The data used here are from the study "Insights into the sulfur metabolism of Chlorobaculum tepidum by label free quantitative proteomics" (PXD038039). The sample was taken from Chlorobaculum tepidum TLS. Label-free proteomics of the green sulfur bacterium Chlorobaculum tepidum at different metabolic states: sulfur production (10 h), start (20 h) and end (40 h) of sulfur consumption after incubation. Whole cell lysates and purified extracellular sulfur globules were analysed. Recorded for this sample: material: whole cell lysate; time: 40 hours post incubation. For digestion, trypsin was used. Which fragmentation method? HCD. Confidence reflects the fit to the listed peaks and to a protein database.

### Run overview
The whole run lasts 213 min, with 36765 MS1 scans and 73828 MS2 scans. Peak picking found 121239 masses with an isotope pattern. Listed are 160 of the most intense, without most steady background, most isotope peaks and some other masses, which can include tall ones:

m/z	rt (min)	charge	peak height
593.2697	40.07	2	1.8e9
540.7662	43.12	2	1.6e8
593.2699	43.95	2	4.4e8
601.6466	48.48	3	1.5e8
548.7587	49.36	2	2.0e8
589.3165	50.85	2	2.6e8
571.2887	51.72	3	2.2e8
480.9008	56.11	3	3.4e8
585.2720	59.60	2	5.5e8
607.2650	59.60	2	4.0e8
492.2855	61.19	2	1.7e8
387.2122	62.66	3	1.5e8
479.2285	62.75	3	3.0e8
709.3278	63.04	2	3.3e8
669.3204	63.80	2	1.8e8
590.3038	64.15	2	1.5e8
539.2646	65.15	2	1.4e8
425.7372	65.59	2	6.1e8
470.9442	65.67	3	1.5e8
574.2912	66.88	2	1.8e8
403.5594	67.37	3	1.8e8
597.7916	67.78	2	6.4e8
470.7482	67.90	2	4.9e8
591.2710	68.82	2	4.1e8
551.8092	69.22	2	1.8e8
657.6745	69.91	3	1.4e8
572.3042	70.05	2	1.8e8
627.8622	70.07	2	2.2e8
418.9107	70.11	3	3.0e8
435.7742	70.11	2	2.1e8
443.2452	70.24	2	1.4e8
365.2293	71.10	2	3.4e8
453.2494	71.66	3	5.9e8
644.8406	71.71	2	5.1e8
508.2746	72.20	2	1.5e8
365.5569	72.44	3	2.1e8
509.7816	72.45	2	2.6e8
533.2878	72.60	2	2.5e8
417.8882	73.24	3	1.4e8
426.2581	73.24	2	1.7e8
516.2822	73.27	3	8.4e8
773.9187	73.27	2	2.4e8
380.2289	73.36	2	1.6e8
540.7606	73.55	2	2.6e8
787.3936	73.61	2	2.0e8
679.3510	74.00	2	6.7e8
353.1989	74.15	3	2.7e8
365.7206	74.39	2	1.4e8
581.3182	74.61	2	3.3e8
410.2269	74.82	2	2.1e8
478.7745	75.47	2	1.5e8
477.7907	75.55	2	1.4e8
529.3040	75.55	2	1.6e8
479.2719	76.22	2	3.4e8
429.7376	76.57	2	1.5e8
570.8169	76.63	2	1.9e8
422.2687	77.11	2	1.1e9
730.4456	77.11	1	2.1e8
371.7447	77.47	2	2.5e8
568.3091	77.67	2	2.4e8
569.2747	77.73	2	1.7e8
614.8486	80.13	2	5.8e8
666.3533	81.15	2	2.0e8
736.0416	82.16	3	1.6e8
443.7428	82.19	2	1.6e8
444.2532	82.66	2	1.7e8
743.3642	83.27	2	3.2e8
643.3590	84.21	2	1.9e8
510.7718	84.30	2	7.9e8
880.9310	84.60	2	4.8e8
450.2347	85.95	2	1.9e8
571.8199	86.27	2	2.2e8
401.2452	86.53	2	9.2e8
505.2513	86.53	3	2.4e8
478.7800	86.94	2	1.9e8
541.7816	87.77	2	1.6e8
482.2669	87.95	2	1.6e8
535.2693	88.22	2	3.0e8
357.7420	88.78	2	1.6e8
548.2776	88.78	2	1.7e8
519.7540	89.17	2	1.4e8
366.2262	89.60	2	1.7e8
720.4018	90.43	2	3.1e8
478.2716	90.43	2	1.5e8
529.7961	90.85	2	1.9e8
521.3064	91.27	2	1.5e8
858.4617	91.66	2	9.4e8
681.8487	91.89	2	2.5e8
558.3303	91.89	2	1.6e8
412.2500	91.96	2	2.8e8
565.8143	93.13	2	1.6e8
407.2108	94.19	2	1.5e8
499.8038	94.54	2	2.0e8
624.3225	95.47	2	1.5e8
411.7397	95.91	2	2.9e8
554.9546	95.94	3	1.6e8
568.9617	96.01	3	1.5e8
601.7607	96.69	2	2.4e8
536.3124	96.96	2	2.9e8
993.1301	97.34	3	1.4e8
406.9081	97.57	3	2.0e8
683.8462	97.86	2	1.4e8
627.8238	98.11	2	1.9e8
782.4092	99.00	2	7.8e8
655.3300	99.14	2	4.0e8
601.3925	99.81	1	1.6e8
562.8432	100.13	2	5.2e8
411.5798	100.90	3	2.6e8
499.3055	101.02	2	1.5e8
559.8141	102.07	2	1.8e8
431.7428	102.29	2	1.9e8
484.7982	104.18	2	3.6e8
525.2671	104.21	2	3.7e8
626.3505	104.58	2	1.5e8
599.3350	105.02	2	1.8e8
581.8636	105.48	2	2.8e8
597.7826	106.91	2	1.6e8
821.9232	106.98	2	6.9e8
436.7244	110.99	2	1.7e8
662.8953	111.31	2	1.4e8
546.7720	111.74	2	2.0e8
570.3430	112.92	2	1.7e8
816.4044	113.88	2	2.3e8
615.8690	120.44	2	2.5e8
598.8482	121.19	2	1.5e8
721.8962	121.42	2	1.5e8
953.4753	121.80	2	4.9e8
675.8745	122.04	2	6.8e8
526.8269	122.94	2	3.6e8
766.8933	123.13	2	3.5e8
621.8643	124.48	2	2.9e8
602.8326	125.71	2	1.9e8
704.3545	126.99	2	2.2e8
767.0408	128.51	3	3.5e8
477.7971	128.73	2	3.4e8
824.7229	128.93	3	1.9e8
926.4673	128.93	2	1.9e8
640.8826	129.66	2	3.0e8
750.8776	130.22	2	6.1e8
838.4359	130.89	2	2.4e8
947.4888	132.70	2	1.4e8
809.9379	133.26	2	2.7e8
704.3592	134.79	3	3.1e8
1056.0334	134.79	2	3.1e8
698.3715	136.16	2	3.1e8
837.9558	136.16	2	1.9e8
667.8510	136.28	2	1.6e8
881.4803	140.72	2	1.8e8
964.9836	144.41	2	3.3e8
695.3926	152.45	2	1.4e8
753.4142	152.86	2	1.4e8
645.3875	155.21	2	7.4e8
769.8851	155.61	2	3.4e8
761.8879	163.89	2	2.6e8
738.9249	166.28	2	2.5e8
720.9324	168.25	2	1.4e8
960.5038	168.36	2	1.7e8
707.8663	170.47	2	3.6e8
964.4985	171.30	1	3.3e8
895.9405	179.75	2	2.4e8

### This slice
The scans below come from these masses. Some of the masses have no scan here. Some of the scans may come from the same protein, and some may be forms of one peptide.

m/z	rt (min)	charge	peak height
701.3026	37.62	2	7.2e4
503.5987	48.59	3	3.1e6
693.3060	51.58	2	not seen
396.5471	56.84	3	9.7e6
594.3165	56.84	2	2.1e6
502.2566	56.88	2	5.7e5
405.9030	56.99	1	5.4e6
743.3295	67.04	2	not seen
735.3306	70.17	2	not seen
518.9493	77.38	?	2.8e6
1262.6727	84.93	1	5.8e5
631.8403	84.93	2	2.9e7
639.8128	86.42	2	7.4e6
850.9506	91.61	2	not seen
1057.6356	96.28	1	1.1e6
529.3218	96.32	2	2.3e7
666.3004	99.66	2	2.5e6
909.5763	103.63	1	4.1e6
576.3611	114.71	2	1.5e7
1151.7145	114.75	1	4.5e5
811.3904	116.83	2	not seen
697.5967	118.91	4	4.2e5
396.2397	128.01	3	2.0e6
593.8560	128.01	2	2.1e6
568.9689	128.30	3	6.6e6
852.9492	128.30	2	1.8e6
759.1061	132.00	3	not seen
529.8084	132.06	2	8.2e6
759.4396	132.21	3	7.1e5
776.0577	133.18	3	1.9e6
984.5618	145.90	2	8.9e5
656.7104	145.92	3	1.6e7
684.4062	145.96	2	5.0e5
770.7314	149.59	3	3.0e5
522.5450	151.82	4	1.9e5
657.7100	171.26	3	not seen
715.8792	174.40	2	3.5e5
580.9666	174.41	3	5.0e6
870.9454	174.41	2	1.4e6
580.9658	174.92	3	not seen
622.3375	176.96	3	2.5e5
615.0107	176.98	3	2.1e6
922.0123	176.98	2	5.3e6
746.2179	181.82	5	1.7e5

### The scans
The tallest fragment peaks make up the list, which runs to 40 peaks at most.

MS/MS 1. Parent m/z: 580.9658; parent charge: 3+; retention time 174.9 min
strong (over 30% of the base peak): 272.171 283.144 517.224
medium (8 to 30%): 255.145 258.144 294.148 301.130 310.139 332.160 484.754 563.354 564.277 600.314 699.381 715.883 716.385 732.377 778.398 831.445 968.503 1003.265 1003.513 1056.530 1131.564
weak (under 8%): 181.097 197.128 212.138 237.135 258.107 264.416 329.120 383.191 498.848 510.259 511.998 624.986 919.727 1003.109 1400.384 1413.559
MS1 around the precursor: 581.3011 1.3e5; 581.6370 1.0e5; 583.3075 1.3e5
Assignments:
y6	732.38
y7	831.45
y8	968.50
y8(2+)	484.75
y9	1131.56
y12(2+)	715.88
y2-H2O	258.14
a2	283.14
y12(2+) 13C	716.39
Possible identities:
1. FYSVIYHVLEDVEK (strong)

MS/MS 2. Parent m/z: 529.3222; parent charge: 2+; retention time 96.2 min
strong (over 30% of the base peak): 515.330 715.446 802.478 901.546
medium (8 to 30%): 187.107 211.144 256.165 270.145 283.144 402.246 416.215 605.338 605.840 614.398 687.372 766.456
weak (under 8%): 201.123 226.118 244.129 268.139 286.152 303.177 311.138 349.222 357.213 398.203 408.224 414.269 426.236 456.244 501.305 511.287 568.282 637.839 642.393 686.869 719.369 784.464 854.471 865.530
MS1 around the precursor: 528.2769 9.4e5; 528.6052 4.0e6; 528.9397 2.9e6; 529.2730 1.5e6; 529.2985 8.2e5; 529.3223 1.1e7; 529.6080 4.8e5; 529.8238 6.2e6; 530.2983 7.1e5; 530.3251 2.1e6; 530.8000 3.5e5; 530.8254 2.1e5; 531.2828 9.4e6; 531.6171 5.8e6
Assignments:
y2	303.18
y3	402.25
y4	515.33
y5	614.40
y6	715.45
y7	802.48
y8	901.55
b3	256.17
y2-NH3	286.15
y6-H2O(2+)	349.22
y7-H2O	784.46
b5-H2O	426.24
internal-VS	187.11
internal-TV	201.12
Possible identities:
1. GVVSTVLVQR (very strong)

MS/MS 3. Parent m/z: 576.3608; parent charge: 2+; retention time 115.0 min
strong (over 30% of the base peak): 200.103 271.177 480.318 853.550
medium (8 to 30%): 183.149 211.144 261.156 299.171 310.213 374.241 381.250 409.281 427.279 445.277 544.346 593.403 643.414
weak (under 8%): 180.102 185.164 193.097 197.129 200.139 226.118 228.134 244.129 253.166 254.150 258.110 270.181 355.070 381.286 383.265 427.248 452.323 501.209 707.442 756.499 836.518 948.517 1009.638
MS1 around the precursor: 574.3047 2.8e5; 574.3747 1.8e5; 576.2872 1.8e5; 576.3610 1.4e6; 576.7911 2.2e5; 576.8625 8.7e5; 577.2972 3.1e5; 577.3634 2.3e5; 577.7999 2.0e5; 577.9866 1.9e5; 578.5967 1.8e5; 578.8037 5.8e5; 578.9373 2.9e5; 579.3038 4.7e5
Assignments:
y2	261.16
y3	374.24
y4	445.28
y5	544.35
y6	643.41
y7	756.50
y8	853.55
y8(2+)	427.28
y10	1009.64
b3	200.10
b4	299.17
b8	707.44
y2-NH3	244.13
y8-NH3	836.52
a4	271.18
internal-PI-CO	183.15
internal-VP	197.13
internal-IN-CO	200.14
internal-PI	211.14
internal-IN	228.13
internal-GVP	254.15
internal-VVA	270.18
internal-VPI	310.21
internal-IVVA	383.27
internal-VPIV	409.28
internal-PIVVA	480.32
internal-PIVVAI	593.40
Possible identities:
1. AAGVPIVVAINK (very strong)

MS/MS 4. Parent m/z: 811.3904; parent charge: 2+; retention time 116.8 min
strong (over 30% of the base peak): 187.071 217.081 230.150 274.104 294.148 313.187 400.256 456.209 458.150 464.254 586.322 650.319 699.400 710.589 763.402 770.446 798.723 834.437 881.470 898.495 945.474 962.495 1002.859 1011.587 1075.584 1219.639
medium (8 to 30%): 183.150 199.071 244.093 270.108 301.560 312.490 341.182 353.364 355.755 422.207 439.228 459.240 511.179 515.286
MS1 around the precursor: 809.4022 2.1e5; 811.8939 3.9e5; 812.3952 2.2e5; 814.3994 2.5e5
Assignments:
y2	294.15
y4	464.25
y6	650.32
y7	763.40
y8	834.44
y9	962.50
y10	1075.58
y12	1219.64
b2	187.07
y2-CH4SO	230.15
y4-CH4SO	400.26
y5-CH4SO	515.29
y6-CH4SO	586.32
y7-CH4SO	699.40
y8-CH4SO	770.45
y9-CH4SO	898.50
y9-NH3	945.47
y10-CH4SO	1011.59
b3-H2O	270.11
internal-DT-H2O	199.07
internal-DT	217.08
internal-ADG	244.09
internal-TDG	274.10
internal-IQA	313.19
Possible identities:
1. ADTDGSIQALADGLM[Oxidation]K (very strong)

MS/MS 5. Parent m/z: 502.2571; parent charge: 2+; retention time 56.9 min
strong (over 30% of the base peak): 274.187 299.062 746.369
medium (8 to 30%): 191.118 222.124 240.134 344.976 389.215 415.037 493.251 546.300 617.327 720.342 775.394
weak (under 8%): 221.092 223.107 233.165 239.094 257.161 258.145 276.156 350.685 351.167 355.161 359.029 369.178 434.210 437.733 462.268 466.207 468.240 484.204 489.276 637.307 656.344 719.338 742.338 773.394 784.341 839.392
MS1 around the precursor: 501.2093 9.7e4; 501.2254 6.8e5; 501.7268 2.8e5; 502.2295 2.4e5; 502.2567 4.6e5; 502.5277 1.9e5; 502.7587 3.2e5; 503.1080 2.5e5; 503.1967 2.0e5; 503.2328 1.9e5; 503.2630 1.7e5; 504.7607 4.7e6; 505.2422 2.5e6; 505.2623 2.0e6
Assignments:
y2	274.19
y3	389.22
y5	617.33
y6	746.37
y7(2+)	437.73
b2	258.15
y2-NH3	257.16
b2-H2O	240.13
b3-H2O	369.18
b4-H2O	484.20
p-H2O(2+)	493.25
Possible identities:
1. EKEDLDVR (very strong)

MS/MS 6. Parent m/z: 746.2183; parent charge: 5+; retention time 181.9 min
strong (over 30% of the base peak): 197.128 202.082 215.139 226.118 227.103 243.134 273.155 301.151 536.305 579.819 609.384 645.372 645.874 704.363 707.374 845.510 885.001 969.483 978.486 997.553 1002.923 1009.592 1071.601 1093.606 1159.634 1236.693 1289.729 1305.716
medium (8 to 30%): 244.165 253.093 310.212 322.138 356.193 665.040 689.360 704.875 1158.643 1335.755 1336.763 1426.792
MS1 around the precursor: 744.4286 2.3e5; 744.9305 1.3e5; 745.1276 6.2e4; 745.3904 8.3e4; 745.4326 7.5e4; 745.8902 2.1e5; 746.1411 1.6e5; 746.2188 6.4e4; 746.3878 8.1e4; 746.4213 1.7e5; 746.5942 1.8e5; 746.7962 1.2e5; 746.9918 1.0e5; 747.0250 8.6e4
Assignments:
y5	609.38
y10	1093.61
y12	1289.73
y12(2+)	645.37
y13	1426.79
y18(3+)	665.04
b3	202.08
b4	301.15
b13	1336.76
y21-H2O(2+)	1158.64
a4	273.16
internal-VAGQ	356.19
y12(2+) 13C	645.87
Possible identities:
1. SGGVVVEQLIRPTGLLDPQIEVHPVAGQIDHLLAR (weak)
Further peaks fit a co-eluting peptide: ELVIHDPEILEHISAEEINQLFSPETIQDKLK, 5+, precursor 746.39. Ions: b2 243.13, b6 707.37, y7 845.51, y9 1071.60, b10 1159.63

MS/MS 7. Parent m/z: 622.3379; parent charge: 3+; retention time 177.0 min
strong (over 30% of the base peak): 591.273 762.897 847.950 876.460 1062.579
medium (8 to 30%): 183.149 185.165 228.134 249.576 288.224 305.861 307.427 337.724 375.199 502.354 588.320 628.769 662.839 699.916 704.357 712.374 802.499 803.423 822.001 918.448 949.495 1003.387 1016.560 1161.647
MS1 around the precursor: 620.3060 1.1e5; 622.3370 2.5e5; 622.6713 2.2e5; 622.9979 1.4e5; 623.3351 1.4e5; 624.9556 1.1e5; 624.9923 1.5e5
Assignments:
y3	375.20
y5	591.27
y6	704.36
y7	803.42
y12(2+)	662.84
y13(2+)	712.37
y14(2+)	762.90
y16(2+)	847.95
y17(2+)	876.46
b3	228.13
b11	1062.58
b12	1161.65
Possible identities:
1. IGGLTVLGTIDVISEAER and a sodium ion in place of a proton (+21.982 Da), position not fixed by the fragments (strong)

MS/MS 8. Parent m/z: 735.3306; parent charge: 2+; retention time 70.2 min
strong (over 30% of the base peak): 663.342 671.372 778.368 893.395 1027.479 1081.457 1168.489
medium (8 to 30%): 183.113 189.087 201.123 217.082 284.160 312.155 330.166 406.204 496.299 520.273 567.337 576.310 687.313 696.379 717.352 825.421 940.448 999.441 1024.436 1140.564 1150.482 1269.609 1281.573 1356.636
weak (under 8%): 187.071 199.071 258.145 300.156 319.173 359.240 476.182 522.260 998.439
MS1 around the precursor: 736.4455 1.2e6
Assignments:
y3	319.17
y4	406.20
y6	576.31
y7	663.34
y8	778.37
y9	893.40
y10	1024.44
y11	1081.46
y12	1168.49
y13	1281.57
b2	189.09
y12-H2O	1150.48
b3-H2O	284.16
internal-ISG	258.15
Possible identities:
1. STISGMDDSGLSGSR (very strong)
Further peaks fit a co-eluting peptide: ISELSDEEAHAIR, 2+, precursor 735.37. Ions: b2 201.12, b3 330.17, y3 359.24, y4 496.30, y5 567.34, y6 696.38, y7 825.42, y8 940.45, y9 1027.48, y10 1140.56, y11 1269.61, y12 1356.64

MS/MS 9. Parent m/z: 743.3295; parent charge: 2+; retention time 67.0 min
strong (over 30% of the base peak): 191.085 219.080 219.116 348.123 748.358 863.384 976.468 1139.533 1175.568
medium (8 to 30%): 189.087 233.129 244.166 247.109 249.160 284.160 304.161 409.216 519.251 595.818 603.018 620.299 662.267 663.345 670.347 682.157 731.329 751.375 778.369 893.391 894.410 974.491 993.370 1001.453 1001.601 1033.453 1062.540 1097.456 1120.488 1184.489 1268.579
Relative to scan 8, this peptide measures about 16.00 Da heavier. Shared peaks include that scan's b2, y7, y8 and y9. Shifted by that mass: scan 8's y11 to 1097.46, y12 to 1184.49.
Assignments:
y7	663.35
y8	778.37
y9	893.39
y11	1097.46
y12	1184.49
b2	189.09
y11-CH4SO	1033.45
y12-CH4SO	1120.49
b3-H2O	284.16
Possible identities:
1. STISGM[Oxidation]DDSGLSGSR (strong)
Further peaks fit a co-eluting peptide: SMEYIDQTTNER, 2+, precursor 743.83. Ions: b2 219.08, y2 304.16, b3 348.12, y4 519.25, y5 620.30, y6 748.36, y7 863.38, y8 976.47, y9 1139.53, y10 1268.58

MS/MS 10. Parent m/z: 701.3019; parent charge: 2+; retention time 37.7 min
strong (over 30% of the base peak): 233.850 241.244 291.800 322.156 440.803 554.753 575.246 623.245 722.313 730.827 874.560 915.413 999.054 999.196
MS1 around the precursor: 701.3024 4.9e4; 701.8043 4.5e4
Assignments:
y2	322.16
y5	623.25
y6	722.31
Possible identities:
1. VASTSSM[Oxidation]VGEDM[Oxidation]R (strong)

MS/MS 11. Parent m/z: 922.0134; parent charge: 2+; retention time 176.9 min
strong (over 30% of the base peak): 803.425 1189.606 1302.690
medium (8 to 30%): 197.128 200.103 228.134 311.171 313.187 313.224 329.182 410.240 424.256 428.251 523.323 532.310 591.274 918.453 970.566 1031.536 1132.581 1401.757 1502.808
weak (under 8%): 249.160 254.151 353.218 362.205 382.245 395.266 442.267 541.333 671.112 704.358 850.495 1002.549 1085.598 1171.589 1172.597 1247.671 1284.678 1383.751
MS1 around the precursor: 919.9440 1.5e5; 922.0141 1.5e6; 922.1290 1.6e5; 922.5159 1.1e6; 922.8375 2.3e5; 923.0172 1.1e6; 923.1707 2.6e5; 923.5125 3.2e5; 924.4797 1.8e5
Relative to scan 7, the neutral mass is about 21.98 Da lighter. Recurring here: scan 7's b3, y5, y6 and y7.
Assignments:
y5	591.27
y6	704.36
y7	803.43
y8	918.45
y9	1031.54
y10	1132.58
y11	1189.61
y12	1302.69
y13	1401.76
y14	1502.81
b3	228.13
b5	442.27
b6	541.33
y11-H2O	1171.59
y12-H2O	1284.68
y13-H2O	1383.75
b5-H2O	424.26
b6-H2O	523.32
internal-GGLT	329.18
y11-H2O 13C	1172.60
Possible identities:
1. IGGLTVLGTIDVISEAER (very strong)
Further peaks fit a co-eluting peptide: QALLGLGNGGLFGLGLGASK, 2+, precursor 922.02. Ions: b2 200.10, b3 313.19, y4 362.21, y6 532.31, y14 1247.67

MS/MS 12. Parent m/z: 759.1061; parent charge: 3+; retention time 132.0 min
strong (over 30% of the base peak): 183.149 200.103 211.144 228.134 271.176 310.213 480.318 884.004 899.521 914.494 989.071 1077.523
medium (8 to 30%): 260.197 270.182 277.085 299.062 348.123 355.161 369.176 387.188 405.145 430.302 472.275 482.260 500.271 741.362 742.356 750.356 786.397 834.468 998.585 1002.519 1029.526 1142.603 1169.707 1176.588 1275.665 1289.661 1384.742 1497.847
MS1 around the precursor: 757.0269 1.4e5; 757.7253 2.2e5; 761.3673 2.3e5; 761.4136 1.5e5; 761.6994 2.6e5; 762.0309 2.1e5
Against scan 3, this peptide measures about 1123.59 Da heavier. Recurring here: scan 3's b3. Moved by the same mass, divided by the ion's charge: scan 3's y2 to 1384.74 (y12 here), y8(2+) to 989.07 (y18(2+) here).
Assignments:
y7	786.40
y8	914.49
y9	1029.53
y10	1142.60
y12	1384.74
y15(2+)	834.47
y16(2+)	884.00
y18(2+)	989.07
b3	200.10
internal-AGV	228.13
internal-VVA	270.18
internal-VPI	310.21
internal-PIVVA	480.32
Possible identities:
1. AAGVPIVVAINKIDKPEANVEK (strong)

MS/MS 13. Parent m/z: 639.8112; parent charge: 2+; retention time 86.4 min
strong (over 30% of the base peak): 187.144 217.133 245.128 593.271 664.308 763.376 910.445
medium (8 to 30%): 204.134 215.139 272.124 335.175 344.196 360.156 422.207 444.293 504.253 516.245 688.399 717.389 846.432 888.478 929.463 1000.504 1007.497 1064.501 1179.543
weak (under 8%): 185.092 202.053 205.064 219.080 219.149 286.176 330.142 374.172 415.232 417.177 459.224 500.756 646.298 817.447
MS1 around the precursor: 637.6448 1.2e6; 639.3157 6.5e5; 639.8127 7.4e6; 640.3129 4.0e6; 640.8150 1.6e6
Assignments:
y2	204.13
y3	335.18
y4	422.21
y6	593.27
y7	664.31
y8	763.38
y9	910.45
y10	1007.50
y10(2+)	504.25
y12	1179.54
b3	272.12
b5	516.25
y7-H2O	646.30
internal-PF-CO	217.13
internal-SM	219.08
internal-PF	245.13
internal-AGNS	330.14
internal-PFV	344.20
internal-DPF	360.16
internal-PFVA	415.23
internal-GDPF	417.18
internal-DPFV	459.22
Possible identities:
1. VGDPFVAGNSMGK (very strong)
Further peaks fit a co-eluting peptide: TIAM[Oxidation]EGTDGLVR, 2+, precursor 639.82. Ions: b2 215.14, b3 286.18, y4 444.29, y7 717.39, y8 846.43, y10 1064.50

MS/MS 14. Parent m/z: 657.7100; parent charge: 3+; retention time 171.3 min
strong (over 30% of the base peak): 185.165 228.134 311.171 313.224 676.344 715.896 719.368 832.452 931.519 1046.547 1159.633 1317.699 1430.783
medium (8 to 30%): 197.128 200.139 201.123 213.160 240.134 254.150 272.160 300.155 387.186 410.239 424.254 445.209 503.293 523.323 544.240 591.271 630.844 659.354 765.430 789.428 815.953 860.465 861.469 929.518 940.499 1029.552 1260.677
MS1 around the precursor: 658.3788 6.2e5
Against scan 11, this peptide measures about 128.10 Da heavier. Recurring here: that scan's b3. Moved by the same mass: scan 11's y5 to 719.37 (y6 here), y6 to 832.45 (y7 here), y7 to 931.52 (y8 here), y8 to 1046.55 (y9 here), y9 to 1159.63 (y10 here).
Assignments:
y4	503.29
y6	719.37
y7	832.45
y8	931.52
y9	1046.55
y10	1159.63
y11	1260.68
y11(2+)	630.84
y12	1317.70
y12(2+)	659.35
y13	1430.78
y13(2+)	715.90
y14(2+)	765.43
y15(2+)	815.95
y18(2+)	929.52
b3	228.13
b5-H2O	424.25
b6-H2O	523.32
a3	200.14
internal-VL-CO	185.17
internal-TV	201.12
internal-VL	213.16
internal-GLT-H2O	254.15
internal-GLT	272.16
internal-GTID	387.19
Possible identities:
1. IGGLTVLGTIDVISEAERK (very strong)

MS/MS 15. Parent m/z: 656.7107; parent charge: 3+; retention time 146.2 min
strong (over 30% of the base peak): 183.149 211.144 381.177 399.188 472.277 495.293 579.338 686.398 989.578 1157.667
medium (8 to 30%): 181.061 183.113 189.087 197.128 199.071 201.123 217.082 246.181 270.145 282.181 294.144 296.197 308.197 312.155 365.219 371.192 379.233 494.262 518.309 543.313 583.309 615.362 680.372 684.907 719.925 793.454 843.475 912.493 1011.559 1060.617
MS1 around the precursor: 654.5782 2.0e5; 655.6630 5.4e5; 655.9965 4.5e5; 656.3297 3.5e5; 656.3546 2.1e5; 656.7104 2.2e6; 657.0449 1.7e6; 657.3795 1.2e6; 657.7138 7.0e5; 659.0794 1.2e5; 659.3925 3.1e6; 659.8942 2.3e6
Assignments:
y2	246.18
y4	472.28
y5	543.31
y6	680.37
y7	793.45
y9	989.58
y9(2+)	495.29
y10	1060.62
y11	1157.67
y11(2+)	579.34
y14(2+)	719.93
b2	217.08
b2-H2O	199.07
b3-H2O	312.16
b4-H2O	399.19
b6-H2O	583.31
a2	189.09
internal-SL-H2O	183.11
internal-PL-CO	183.15
internal-PV	197.13
internal-SL	201.12
internal-PL	211.14
internal-IAP	282.18
internal-PLP	308.20
internal-PAPV	365.22
internal-APLP	379.23
internal-PVLHA	518.31
internal-PAPVLH	615.36
Possible identities:
1. ESLSIAPLPAPVLHAPEVK (very strong)

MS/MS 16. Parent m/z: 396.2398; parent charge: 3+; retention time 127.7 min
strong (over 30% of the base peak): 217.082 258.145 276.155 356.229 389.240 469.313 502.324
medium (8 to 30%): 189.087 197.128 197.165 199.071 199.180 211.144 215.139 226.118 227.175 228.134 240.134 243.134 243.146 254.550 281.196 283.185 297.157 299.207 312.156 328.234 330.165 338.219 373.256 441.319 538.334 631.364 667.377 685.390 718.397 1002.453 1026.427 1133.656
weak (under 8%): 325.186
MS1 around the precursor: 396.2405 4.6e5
Assignments:
y2	276.16
y3	389.24
y4	502.32
y5	631.36
y6	718.40
b3	299.21
b4	356.23
b5	469.31
b7	685.39
y2-H2O	258.15
b3-H2O	281.20
b4-H2O	338.22
b6-H2O	538.33
b7-H2O	667.38
a4	328.23
a5	441.32
internal-SE-CO	189.09
internal-SE-H2O	199.07
internal-LL-CO	199.18
internal-EL-CO	215.14
internal-SE	217.08
internal-LL	227.18
internal-GIG	228.13
internal-EL	243.13
internal-ISE-H2O	312.16
internal-ISE	330.17
Possible identities:
1. KGIGISELLEK (very strong)

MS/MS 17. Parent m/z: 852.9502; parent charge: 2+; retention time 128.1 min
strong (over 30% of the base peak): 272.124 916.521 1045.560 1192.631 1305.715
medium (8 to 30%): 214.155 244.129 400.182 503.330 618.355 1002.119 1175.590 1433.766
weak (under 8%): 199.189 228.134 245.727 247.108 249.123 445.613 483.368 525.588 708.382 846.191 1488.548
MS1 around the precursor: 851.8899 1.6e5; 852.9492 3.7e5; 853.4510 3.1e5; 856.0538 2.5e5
Assignments:
y4	503.33
y5	618.36
y8	916.52
y9	1045.56
y10	1192.63
y11	1305.72
y12	1433.77
b3	272.12
b4	400.18
y12-H2O(2+)	708.38
a3	244.13
internal-VQ	228.13
Possible identities:
1. DGVQIFEGQLDSLKR (very strong)

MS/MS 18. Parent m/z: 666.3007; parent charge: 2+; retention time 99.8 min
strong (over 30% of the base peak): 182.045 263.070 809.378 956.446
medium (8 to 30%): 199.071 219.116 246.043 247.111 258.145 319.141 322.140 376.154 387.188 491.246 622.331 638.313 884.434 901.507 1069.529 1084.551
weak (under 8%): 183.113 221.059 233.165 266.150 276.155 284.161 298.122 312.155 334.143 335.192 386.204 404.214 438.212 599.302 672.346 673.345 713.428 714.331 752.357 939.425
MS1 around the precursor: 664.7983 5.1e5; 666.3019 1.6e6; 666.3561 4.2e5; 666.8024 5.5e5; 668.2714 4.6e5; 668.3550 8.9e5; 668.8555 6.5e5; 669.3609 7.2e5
Assignments:
y2	276.16
y3	404.21
y4	491.25
y5	638.31
y6	752.36
y7	809.38
y8	956.45
y9	1069.53
b2	263.07
b3	376.15
y2-H2O	258.15
y3-H2O	386.20
y3-NH3	387.19
y8-NH3	939.43
b2-CH4SO	199.07
b3-CH4SO	312.16
internal-FGN	319.14
Possible identities:
1. DM[Oxidation]IFGNFSQEK (very strong)
Further peaks fit a co-eluting peptide: M[Oxidation]VSLGIDTYSTK, 2+, precursor 665.83. Ions: b2 247.11, b3 334.14, y3 335.19, y5 599.30, y6 714.33, y8 884.43, y10 1084.55

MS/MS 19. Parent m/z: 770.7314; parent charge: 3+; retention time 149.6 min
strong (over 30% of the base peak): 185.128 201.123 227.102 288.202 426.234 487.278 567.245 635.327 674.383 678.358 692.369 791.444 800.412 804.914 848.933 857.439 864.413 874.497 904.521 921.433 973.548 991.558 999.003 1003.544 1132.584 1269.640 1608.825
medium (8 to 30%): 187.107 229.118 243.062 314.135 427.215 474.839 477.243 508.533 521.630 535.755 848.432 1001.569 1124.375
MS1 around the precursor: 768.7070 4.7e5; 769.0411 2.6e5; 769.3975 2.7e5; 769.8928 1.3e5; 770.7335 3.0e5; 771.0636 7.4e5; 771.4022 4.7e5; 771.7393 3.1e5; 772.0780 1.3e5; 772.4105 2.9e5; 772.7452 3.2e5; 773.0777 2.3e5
Assignments:
y2	288.20
y6	674.38
y8	874.50
y9	1003.54
y10	1132.58
y11	1269.64
y11(2+)	635.33
y14	1608.83
y14(2+)	804.91
y15(2+)	848.43
y18(2+)	999.00
b2	185.13
internal-SPE	314.14
internal-LSPE	427.22
internal-PELH	477.24
y15(2+) 13C	848.93
Possible identities:
1. ALEGMLSPELHEESLGSLEIR (strong)

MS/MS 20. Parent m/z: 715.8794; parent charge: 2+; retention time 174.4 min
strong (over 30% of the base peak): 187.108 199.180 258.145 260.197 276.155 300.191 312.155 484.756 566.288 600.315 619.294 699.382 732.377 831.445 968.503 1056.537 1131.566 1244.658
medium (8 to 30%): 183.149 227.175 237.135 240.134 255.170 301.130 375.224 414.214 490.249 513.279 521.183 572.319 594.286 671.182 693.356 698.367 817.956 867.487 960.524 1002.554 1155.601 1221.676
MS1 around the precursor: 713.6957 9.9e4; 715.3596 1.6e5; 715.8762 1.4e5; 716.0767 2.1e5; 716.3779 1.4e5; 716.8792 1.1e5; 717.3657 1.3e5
Relative to scan 1, the neutral mass is about 310.13 Da lighter. The peaks in common include that scan's y6, y7, y8, y8(2+) and y9.
Assignments:
y2	276.16
y3	375.22
y4	490.25
y5	619.29
y6	732.38
y7	831.45
y8	968.50
y8(2+)	484.76
y9	1131.57
y9(2+)	566.29
y10	1244.66
b2	187.11
b3	300.19
b5	600.32
b6	699.38
b9	1056.54
b10	1155.60
y2-H2O	258.15
a5	572.32
internal-HV	237.14
internal-YH	301.13
internal-IYH	414.21
internal-VIYH	513.28
Possible identities:
1. SVIYHVLEDVEK (very strong)

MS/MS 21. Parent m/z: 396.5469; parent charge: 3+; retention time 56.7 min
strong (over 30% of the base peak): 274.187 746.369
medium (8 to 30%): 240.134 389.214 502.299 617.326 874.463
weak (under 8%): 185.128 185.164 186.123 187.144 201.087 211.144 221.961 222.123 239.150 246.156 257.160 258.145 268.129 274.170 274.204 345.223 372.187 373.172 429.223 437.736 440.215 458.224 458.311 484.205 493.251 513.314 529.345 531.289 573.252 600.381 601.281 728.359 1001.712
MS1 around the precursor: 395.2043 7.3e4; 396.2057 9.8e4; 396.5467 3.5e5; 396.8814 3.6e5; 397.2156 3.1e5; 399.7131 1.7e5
Relative to scan 5, this peptide measures about 184.12 Da heavier. Shared peaks include that scan's y2, y3, y5, y6 and y7(2+).
Assignments:
y2	274.19
y3	389.21
y4	502.30
y5	617.33
y6	746.37
y7	874.46
y7(2+)	437.74
b2	185.13
y2-NH3	257.16
y3-NH3	372.19
y6-H2O	728.36
y7-NH3(2+)	429.22
y8-H2O(2+)	493.25
internal-AE	201.09
internal-EK-H2O	240.13
internal-EK	258.15
internal-KED	373.17
internal-AEKE	458.22
Possible identities:
1. LAEKEDLDVR (very strong)
Further peaks fit a co-eluting peptide: GGM[Oxidation]TSHAALVAR, 3+, precursor 396.21. Ions: y2 246.16, y3 345.22, y4 458.31, y5 529.35, y6 600.38

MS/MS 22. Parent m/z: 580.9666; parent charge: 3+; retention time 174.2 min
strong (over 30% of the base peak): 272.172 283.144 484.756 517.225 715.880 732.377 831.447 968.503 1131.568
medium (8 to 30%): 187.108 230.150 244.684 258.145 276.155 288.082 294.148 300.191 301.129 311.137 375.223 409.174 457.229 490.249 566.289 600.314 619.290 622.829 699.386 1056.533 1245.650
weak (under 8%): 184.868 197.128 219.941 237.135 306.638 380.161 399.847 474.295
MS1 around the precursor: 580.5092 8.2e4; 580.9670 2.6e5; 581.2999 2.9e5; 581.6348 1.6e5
The same precursor as scan 1. Shared peaks include scan 1's y6, y7, y8, y8(2+), y9 and y12(2+).
Assignments:
y2	276.16
y3	375.22
y4	490.25
y5	619.29
y6	732.38
y7	831.45
y8	968.50
y8(2+)	484.76
y9	1131.57
y9(2+)	566.29
y10(2+)	622.83
y12(2+)	715.88
b2	311.14
y2-H2O	258.15
b3-H2O	380.16
a2	283.14
internal-SV	187.11
internal-HV	237.14
internal-SVI	300.19
internal-YH	301.13
internal-VLED	457.23
Possible identities:
1. FYSVIYHVLEDVEK (very strong)

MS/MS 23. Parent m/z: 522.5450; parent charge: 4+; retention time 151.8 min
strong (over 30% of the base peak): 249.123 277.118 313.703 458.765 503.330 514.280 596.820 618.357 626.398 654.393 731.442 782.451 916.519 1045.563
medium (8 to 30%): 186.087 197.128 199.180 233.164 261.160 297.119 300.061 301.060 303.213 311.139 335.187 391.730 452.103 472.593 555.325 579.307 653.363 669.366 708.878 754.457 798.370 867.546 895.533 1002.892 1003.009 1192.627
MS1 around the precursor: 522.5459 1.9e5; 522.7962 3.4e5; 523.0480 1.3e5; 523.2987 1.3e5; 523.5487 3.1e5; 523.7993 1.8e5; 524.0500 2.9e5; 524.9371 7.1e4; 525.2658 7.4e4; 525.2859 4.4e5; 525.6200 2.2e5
Against scan 17, the neutral mass is about 382.27 Da heavier. Recurring here: that scan's y4, y5, y8, y9 and y10. Shifted by that mass: that scan's b3 to 654.39 (b6 here), b4 to 782.45 (b7 here).
Assignments:
y2	303.21
y4	503.33
y5	618.36
y6	731.44
y8	916.52
y8(2+)	458.77
y9	1045.56
y10	1192.63
y10(2+)	596.82
y11(2+)	653.36
b5	555.33
b6	654.39
b7	782.45
b7(2+)	391.73
b8	895.53
y9-H2O(2+)	514.28
y12-NH3(2+)	708.88
a2	199.18
a6	626.40
a7	754.46
a8	867.55
internal-GQ	186.09
internal-IF-CO	233.16
internal-FE-CO	249.12
internal-IF	261.16
internal-FE	277.12
Possible identities:
1. LLRDGVQIFEGQLDSLKR (very strong)

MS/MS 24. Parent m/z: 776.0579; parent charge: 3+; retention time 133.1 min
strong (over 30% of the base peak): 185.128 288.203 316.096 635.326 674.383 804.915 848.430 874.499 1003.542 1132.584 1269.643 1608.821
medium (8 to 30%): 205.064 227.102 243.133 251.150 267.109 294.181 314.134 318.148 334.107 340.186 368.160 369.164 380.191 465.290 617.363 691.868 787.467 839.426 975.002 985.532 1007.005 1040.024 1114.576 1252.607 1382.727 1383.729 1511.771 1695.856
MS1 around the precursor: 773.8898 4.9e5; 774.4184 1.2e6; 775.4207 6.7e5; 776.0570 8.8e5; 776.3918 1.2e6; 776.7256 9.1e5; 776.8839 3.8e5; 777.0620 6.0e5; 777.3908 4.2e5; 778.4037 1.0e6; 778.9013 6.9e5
Compared with scan 19, this peptide measures about 15.98 Da heavier. Recurring here: scan 19's y8, y9, y10, y11, y11(2+), y14, y14(2+) and y15(2+). Moved by the same mass, divided by the ion's charge: scan 19's y18(2+) to 1007.01.
Assignments:
y2	288.20
y5	617.36
y6	674.38
y7	787.47
y8	874.50
y9	1003.54
y10	1132.58
y11	1269.64
y11(2+)	635.33
y12	1382.73
y12(2+)	691.87
y13	1511.77
y14	1608.82
y14(2+)	804.92
y15	1695.86
y15(2+)	848.43
y18(2+)	1007.01
b2	185.13
y9-H2O	985.53
y10-H2O	1114.58
y11-NH3	1252.61
y15-H2O(2+)	839.43
y18-CH4SO(2+)	975.00
internal-GM[Oxidation]	205.06
internal-PE	227.10
internal-LE	243.13
internal-LH	251.15
internal-HE	267.11
internal-SPE	314.13
internal-EGM[Oxidation]-H2O	316.10
internal-GM[Oxidation]L	318.15
internal-EGM[Oxidation]	334.11
internal-PEL	340.19
internal-ELH	380.19
y12 13C	1383.73
Possible identities:
1. ALEGM[Oxidation]LSPELHEESLGSLEIR (very strong)

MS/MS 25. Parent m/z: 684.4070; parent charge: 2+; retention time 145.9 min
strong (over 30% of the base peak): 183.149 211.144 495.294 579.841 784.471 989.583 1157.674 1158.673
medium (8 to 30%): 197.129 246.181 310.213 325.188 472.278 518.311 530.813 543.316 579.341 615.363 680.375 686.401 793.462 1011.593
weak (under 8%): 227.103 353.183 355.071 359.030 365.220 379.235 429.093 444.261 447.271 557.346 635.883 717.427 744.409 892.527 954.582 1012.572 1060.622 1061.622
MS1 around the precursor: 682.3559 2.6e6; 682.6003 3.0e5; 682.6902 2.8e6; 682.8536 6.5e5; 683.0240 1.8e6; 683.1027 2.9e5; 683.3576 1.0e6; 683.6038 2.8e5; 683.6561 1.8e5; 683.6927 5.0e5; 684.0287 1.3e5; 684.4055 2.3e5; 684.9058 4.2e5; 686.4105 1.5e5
Against scan 15, the neutral mass is about 600.31 Da lighter. Shared peaks include that scan's y5, y6, y7, y9, y9(2+), y10, y11 and y11(2+).
Assignments:
y2	246.18
y4	472.28
y5	543.32
y6	680.38
y7	793.46
y8	892.53
y9	989.58
y9(2+)	495.29
y10	1060.62
y10(2+)	530.81
y11	1157.67
y11(2+)	579.34
y12(2+)	635.88
b2	211.14
b4	379.24
b6-H2O	557.35
a2	183.15
internal-PV	197.13
internal-PE	227.10
internal-PVL	310.21
internal-PAPV	365.22
internal-PVLH	447.27
internal-PVLHA	518.31
internal-PAPVLH	615.36
y11(2+) 13C	579.84
y10 13C	1061.62
Possible identities:
1. PLPAPVLHAPEVK (very strong)

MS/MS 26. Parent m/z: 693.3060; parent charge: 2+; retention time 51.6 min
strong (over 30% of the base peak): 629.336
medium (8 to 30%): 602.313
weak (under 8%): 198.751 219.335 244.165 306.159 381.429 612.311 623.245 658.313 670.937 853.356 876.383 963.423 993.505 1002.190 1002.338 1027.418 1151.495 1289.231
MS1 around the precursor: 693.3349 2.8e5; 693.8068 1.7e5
Assignments:
y2	306.16
y7	853.36
y9	1027.42
y8-CH4SO	876.38
y9-CH4SO	963.42
y11-CH4SO	1151.50
Possible identities:
1. VASTSSM[Oxidation]VGEDMR (weak)
2. VASTSSMVGEDM[Oxidation]R (weak)

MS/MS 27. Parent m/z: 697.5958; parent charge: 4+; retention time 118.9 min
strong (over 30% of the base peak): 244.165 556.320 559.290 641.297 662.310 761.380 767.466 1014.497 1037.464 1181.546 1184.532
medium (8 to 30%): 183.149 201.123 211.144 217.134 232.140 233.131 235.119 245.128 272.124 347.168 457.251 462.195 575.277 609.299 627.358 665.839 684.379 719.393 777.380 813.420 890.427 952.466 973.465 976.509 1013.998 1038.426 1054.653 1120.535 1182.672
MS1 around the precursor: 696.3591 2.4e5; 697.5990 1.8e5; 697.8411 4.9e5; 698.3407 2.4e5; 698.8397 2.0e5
Assignments:
y2	232.14
y3	347.17
y4	462.20
y5	575.28
y6	662.31
y7	761.38
y8	890.43
y11	1181.55
b4	457.25
b5	556.32
b6	627.36
b7	684.38
b8	813.42
b11	1014.50
b20(2+)	1014.00
Possible identities:
1. RSNVVAGESGGITQHIGAYEVSLDDGR (very strong)

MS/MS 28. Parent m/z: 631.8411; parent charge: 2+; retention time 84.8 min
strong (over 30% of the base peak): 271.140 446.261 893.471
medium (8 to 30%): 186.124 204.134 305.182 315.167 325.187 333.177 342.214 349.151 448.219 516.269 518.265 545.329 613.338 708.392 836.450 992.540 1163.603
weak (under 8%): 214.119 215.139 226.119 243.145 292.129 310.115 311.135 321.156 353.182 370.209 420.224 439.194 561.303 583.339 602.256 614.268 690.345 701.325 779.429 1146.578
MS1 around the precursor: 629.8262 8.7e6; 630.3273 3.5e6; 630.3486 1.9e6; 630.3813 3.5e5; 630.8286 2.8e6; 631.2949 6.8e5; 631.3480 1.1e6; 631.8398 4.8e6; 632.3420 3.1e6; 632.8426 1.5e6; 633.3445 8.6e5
Assignments:
y2	204.13
y3	333.18
y4	446.26
y5	545.33
y6	708.39
y7	779.43
y8	836.45
y9	893.47
y10	992.54
y12	1163.60
b3	271.14
b4	370.21
y2-H2O	186.12
y3-H2O	315.17
y12-NH3	1146.58
b4-NH3	353.18
b8-NH3	701.33
a3	243.15
a4	342.21
internal-NV	214.12
internal-GAY	292.13
internal-GGAY	349.15
Possible identities:
1. VGNVGGAYVLEGK (very strong)

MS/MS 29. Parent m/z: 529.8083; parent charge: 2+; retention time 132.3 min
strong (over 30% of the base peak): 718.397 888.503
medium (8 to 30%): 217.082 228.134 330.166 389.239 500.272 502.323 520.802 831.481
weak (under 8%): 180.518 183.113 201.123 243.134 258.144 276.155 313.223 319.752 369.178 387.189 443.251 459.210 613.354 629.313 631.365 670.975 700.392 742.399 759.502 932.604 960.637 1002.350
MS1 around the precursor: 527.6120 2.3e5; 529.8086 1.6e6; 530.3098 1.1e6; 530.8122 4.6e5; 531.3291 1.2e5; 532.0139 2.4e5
Against scan 16, the neutral mass is about 128.10 Da lighter. The peaks in common include scan 16's y2, y3, y4, y5 and y6. Moved by the same mass: scan 16's b4 to 228.13 (b3 here).
Assignments:
y2	276.16
y3	389.24
y4	502.32
y5	631.37
y6	718.40
y7	831.48
y8	888.50
b3	228.13
y2-H2O	258.14
y5-H2O	613.35
y6-H2O	700.39
p-H2O(2+)	520.80
internal-IS-H2O	183.11
internal-IS	201.12
internal-SE	217.08
internal-EL	243.13
internal-ISE	330.17
internal-GISE	387.19
internal-ISEL	443.25
Possible identities:
1. GIGISELLEK (very strong)

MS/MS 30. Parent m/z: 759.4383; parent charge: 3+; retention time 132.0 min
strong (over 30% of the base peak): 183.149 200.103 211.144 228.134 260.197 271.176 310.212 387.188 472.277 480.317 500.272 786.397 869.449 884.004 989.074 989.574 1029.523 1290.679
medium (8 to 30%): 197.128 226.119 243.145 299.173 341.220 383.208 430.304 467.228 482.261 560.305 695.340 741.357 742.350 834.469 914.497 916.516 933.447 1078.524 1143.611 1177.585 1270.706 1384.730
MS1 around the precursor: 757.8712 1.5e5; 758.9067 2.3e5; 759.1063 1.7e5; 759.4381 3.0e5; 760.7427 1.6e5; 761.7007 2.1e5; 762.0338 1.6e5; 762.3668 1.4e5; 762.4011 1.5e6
Assignments:
y5	560.31
y7	786.40
y8	914.50
y9	1029.52
y11	1270.71
y12	1384.73
y15(2+)	834.47
y16(2+)	884.00
y18(2+)	989.07
b3	200.10
b4	299.17
a4	271.18
internal-AGV	228.13
internal-VPI	310.21
internal-PIVVA	480.32
y18(2+) 13C	989.57
Possible identities:
1. AAGVPIVVAINKIDKPEANVEK at M+1 (strong)

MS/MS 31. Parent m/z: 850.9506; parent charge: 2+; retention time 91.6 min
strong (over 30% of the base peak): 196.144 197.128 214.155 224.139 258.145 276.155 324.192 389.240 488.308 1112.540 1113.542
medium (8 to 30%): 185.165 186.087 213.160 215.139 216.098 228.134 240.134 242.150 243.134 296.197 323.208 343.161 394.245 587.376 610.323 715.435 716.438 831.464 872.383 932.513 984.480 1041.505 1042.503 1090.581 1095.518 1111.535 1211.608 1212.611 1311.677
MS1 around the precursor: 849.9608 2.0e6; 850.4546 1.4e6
Assignments: no assignments
Possible identities: no reliable match

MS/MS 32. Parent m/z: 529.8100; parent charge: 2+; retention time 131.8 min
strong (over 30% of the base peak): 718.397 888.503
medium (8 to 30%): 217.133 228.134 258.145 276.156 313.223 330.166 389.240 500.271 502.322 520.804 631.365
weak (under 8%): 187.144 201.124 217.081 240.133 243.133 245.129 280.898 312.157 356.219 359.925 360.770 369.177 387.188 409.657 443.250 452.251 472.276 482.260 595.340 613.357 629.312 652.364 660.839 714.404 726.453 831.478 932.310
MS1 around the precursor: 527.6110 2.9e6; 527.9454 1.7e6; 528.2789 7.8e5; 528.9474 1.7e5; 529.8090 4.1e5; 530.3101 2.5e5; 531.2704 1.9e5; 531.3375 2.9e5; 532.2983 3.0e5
The same precursor as scan 29. Recurring here: scan 29's b3, y2, y3, y4, y5, y6, y7 and y8.
Assignments:
y2	276.16
y3	389.24
y4	502.32
y5	631.37
y6	718.40
y7	831.48
y8	888.50
b3	228.13
y2-H2O	258.15
y5-H2O	613.36
b7-H2O	652.36
p-H2O(2+)	520.80
internal-IS	201.12
internal-SE	217.08
internal-EL	243.13
internal-ISE-H2O	312.16
internal-ISE	330.17
internal-ELL	356.22
internal-GISE	387.19
internal-ISEL	443.25
Possible identities:
1. GIGISELLEK (very strong)

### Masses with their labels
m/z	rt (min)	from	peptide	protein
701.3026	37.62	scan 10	VASTSSM[Oxidation]VGEDM[Oxidation]R	infB
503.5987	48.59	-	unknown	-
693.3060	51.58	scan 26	VASTSSM[Oxidation]VGEDMR (site uncertain)	infB
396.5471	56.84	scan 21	LAEKEDLDVR	infB
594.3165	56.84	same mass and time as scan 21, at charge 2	LAEKEDLDVR	infB
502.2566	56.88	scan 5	EKEDLDVR	infB
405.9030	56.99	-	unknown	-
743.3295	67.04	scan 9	STISGM[Oxidation]DDSGLSGSR	infB
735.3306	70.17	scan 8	STISGMDDSGLSGSR	infB
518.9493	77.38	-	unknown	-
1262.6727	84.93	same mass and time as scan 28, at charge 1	VGNVGGAYVLEGK	infB
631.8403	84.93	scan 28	VGNVGGAYVLEGK	infB
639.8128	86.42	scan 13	VGDPFVAGNSMGK	infB
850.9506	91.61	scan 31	unknown	-
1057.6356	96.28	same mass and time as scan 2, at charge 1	GVVSTVLVQR	infB
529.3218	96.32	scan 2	GVVSTVLVQR	infB
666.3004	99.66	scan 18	DM[Oxidation]IFGNFSQEK	infB
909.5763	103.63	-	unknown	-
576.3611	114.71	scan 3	AAGVPIVVAINK	infB
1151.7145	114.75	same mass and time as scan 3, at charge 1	AAGVPIVVAINK	infB
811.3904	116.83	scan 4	ADTDGSIQALADGLM[Oxidation]K	infB
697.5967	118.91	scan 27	RSNVVAGESGGITQHIGAYEVSLDDGR	infB
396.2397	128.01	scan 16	KGIGISELLEK	infB
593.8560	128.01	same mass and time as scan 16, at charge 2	KGIGISELLEK	infB
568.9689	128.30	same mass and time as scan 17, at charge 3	DGVQIFEGQLDSLKR	infB
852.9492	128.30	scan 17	DGVQIFEGQLDSLKR	infB
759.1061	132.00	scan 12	AAGVPIVVAINKIDKPEANVEK	infB
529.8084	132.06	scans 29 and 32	GIGISELLEK	infB
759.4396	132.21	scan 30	AAGVPIVVAINKIDKPEANVEK at M+1	infB
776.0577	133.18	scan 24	ALEGM[Oxidation]LSPELHEESLGSLEIR	infB
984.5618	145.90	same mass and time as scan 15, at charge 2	ESLSIAPLPAPVLHAPEVK	infB
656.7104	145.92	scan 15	ESLSIAPLPAPVLHAPEVK	infB
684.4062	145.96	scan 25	PLPAPVLHAPEVK	infB
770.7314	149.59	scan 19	ALEGMLSPELHEESLGSLEIR	infB
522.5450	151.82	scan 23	LLRDGVQIFEGQLDSLKR	infB
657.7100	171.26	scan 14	IGGLTVLGTIDVISEAERK	infB
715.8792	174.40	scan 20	SVIYHVLEDVEK	infB
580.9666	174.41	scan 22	FYSVIYHVLEDVEK	infB
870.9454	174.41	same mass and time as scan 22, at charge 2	FYSVIYHVLEDVEK	infB
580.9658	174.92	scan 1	FYSVIYHVLEDVEK	infB
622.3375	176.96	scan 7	IGGLTVLGTIDVISEAER with a sodium ion in place of a proton (+21.982 Da); the site is not settled	infB
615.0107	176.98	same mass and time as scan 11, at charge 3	IGGLTVLGTIDVISEAER	infB
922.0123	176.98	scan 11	IGGLTVLGTIDVISEAER	infB
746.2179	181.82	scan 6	SGGVVVEQLIRPTGLLDPQIEVHPVAGQIDHLLAR (uncertain)	uvrB, if the peptide is right

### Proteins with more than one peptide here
- Scans 1, 2, 3, 4, 5, 7, 8, 9, 10, 11, 12, 13, 14, 15, 16, 17, 18, 19, 20, 21, 22, 23, 24, 25, 26, 27, 28, 29, 30 and 32: 23 peptides of Translation initiation factor IF-2 (infB, Q8KFT1). These scans cover residues 37-60, 96-114, 200-218, 290-304, 435-461, 511-532, 560-570, 604-613, 618-630, 720-735, 782-826, 834-846 and 855-872 of its 914 residues.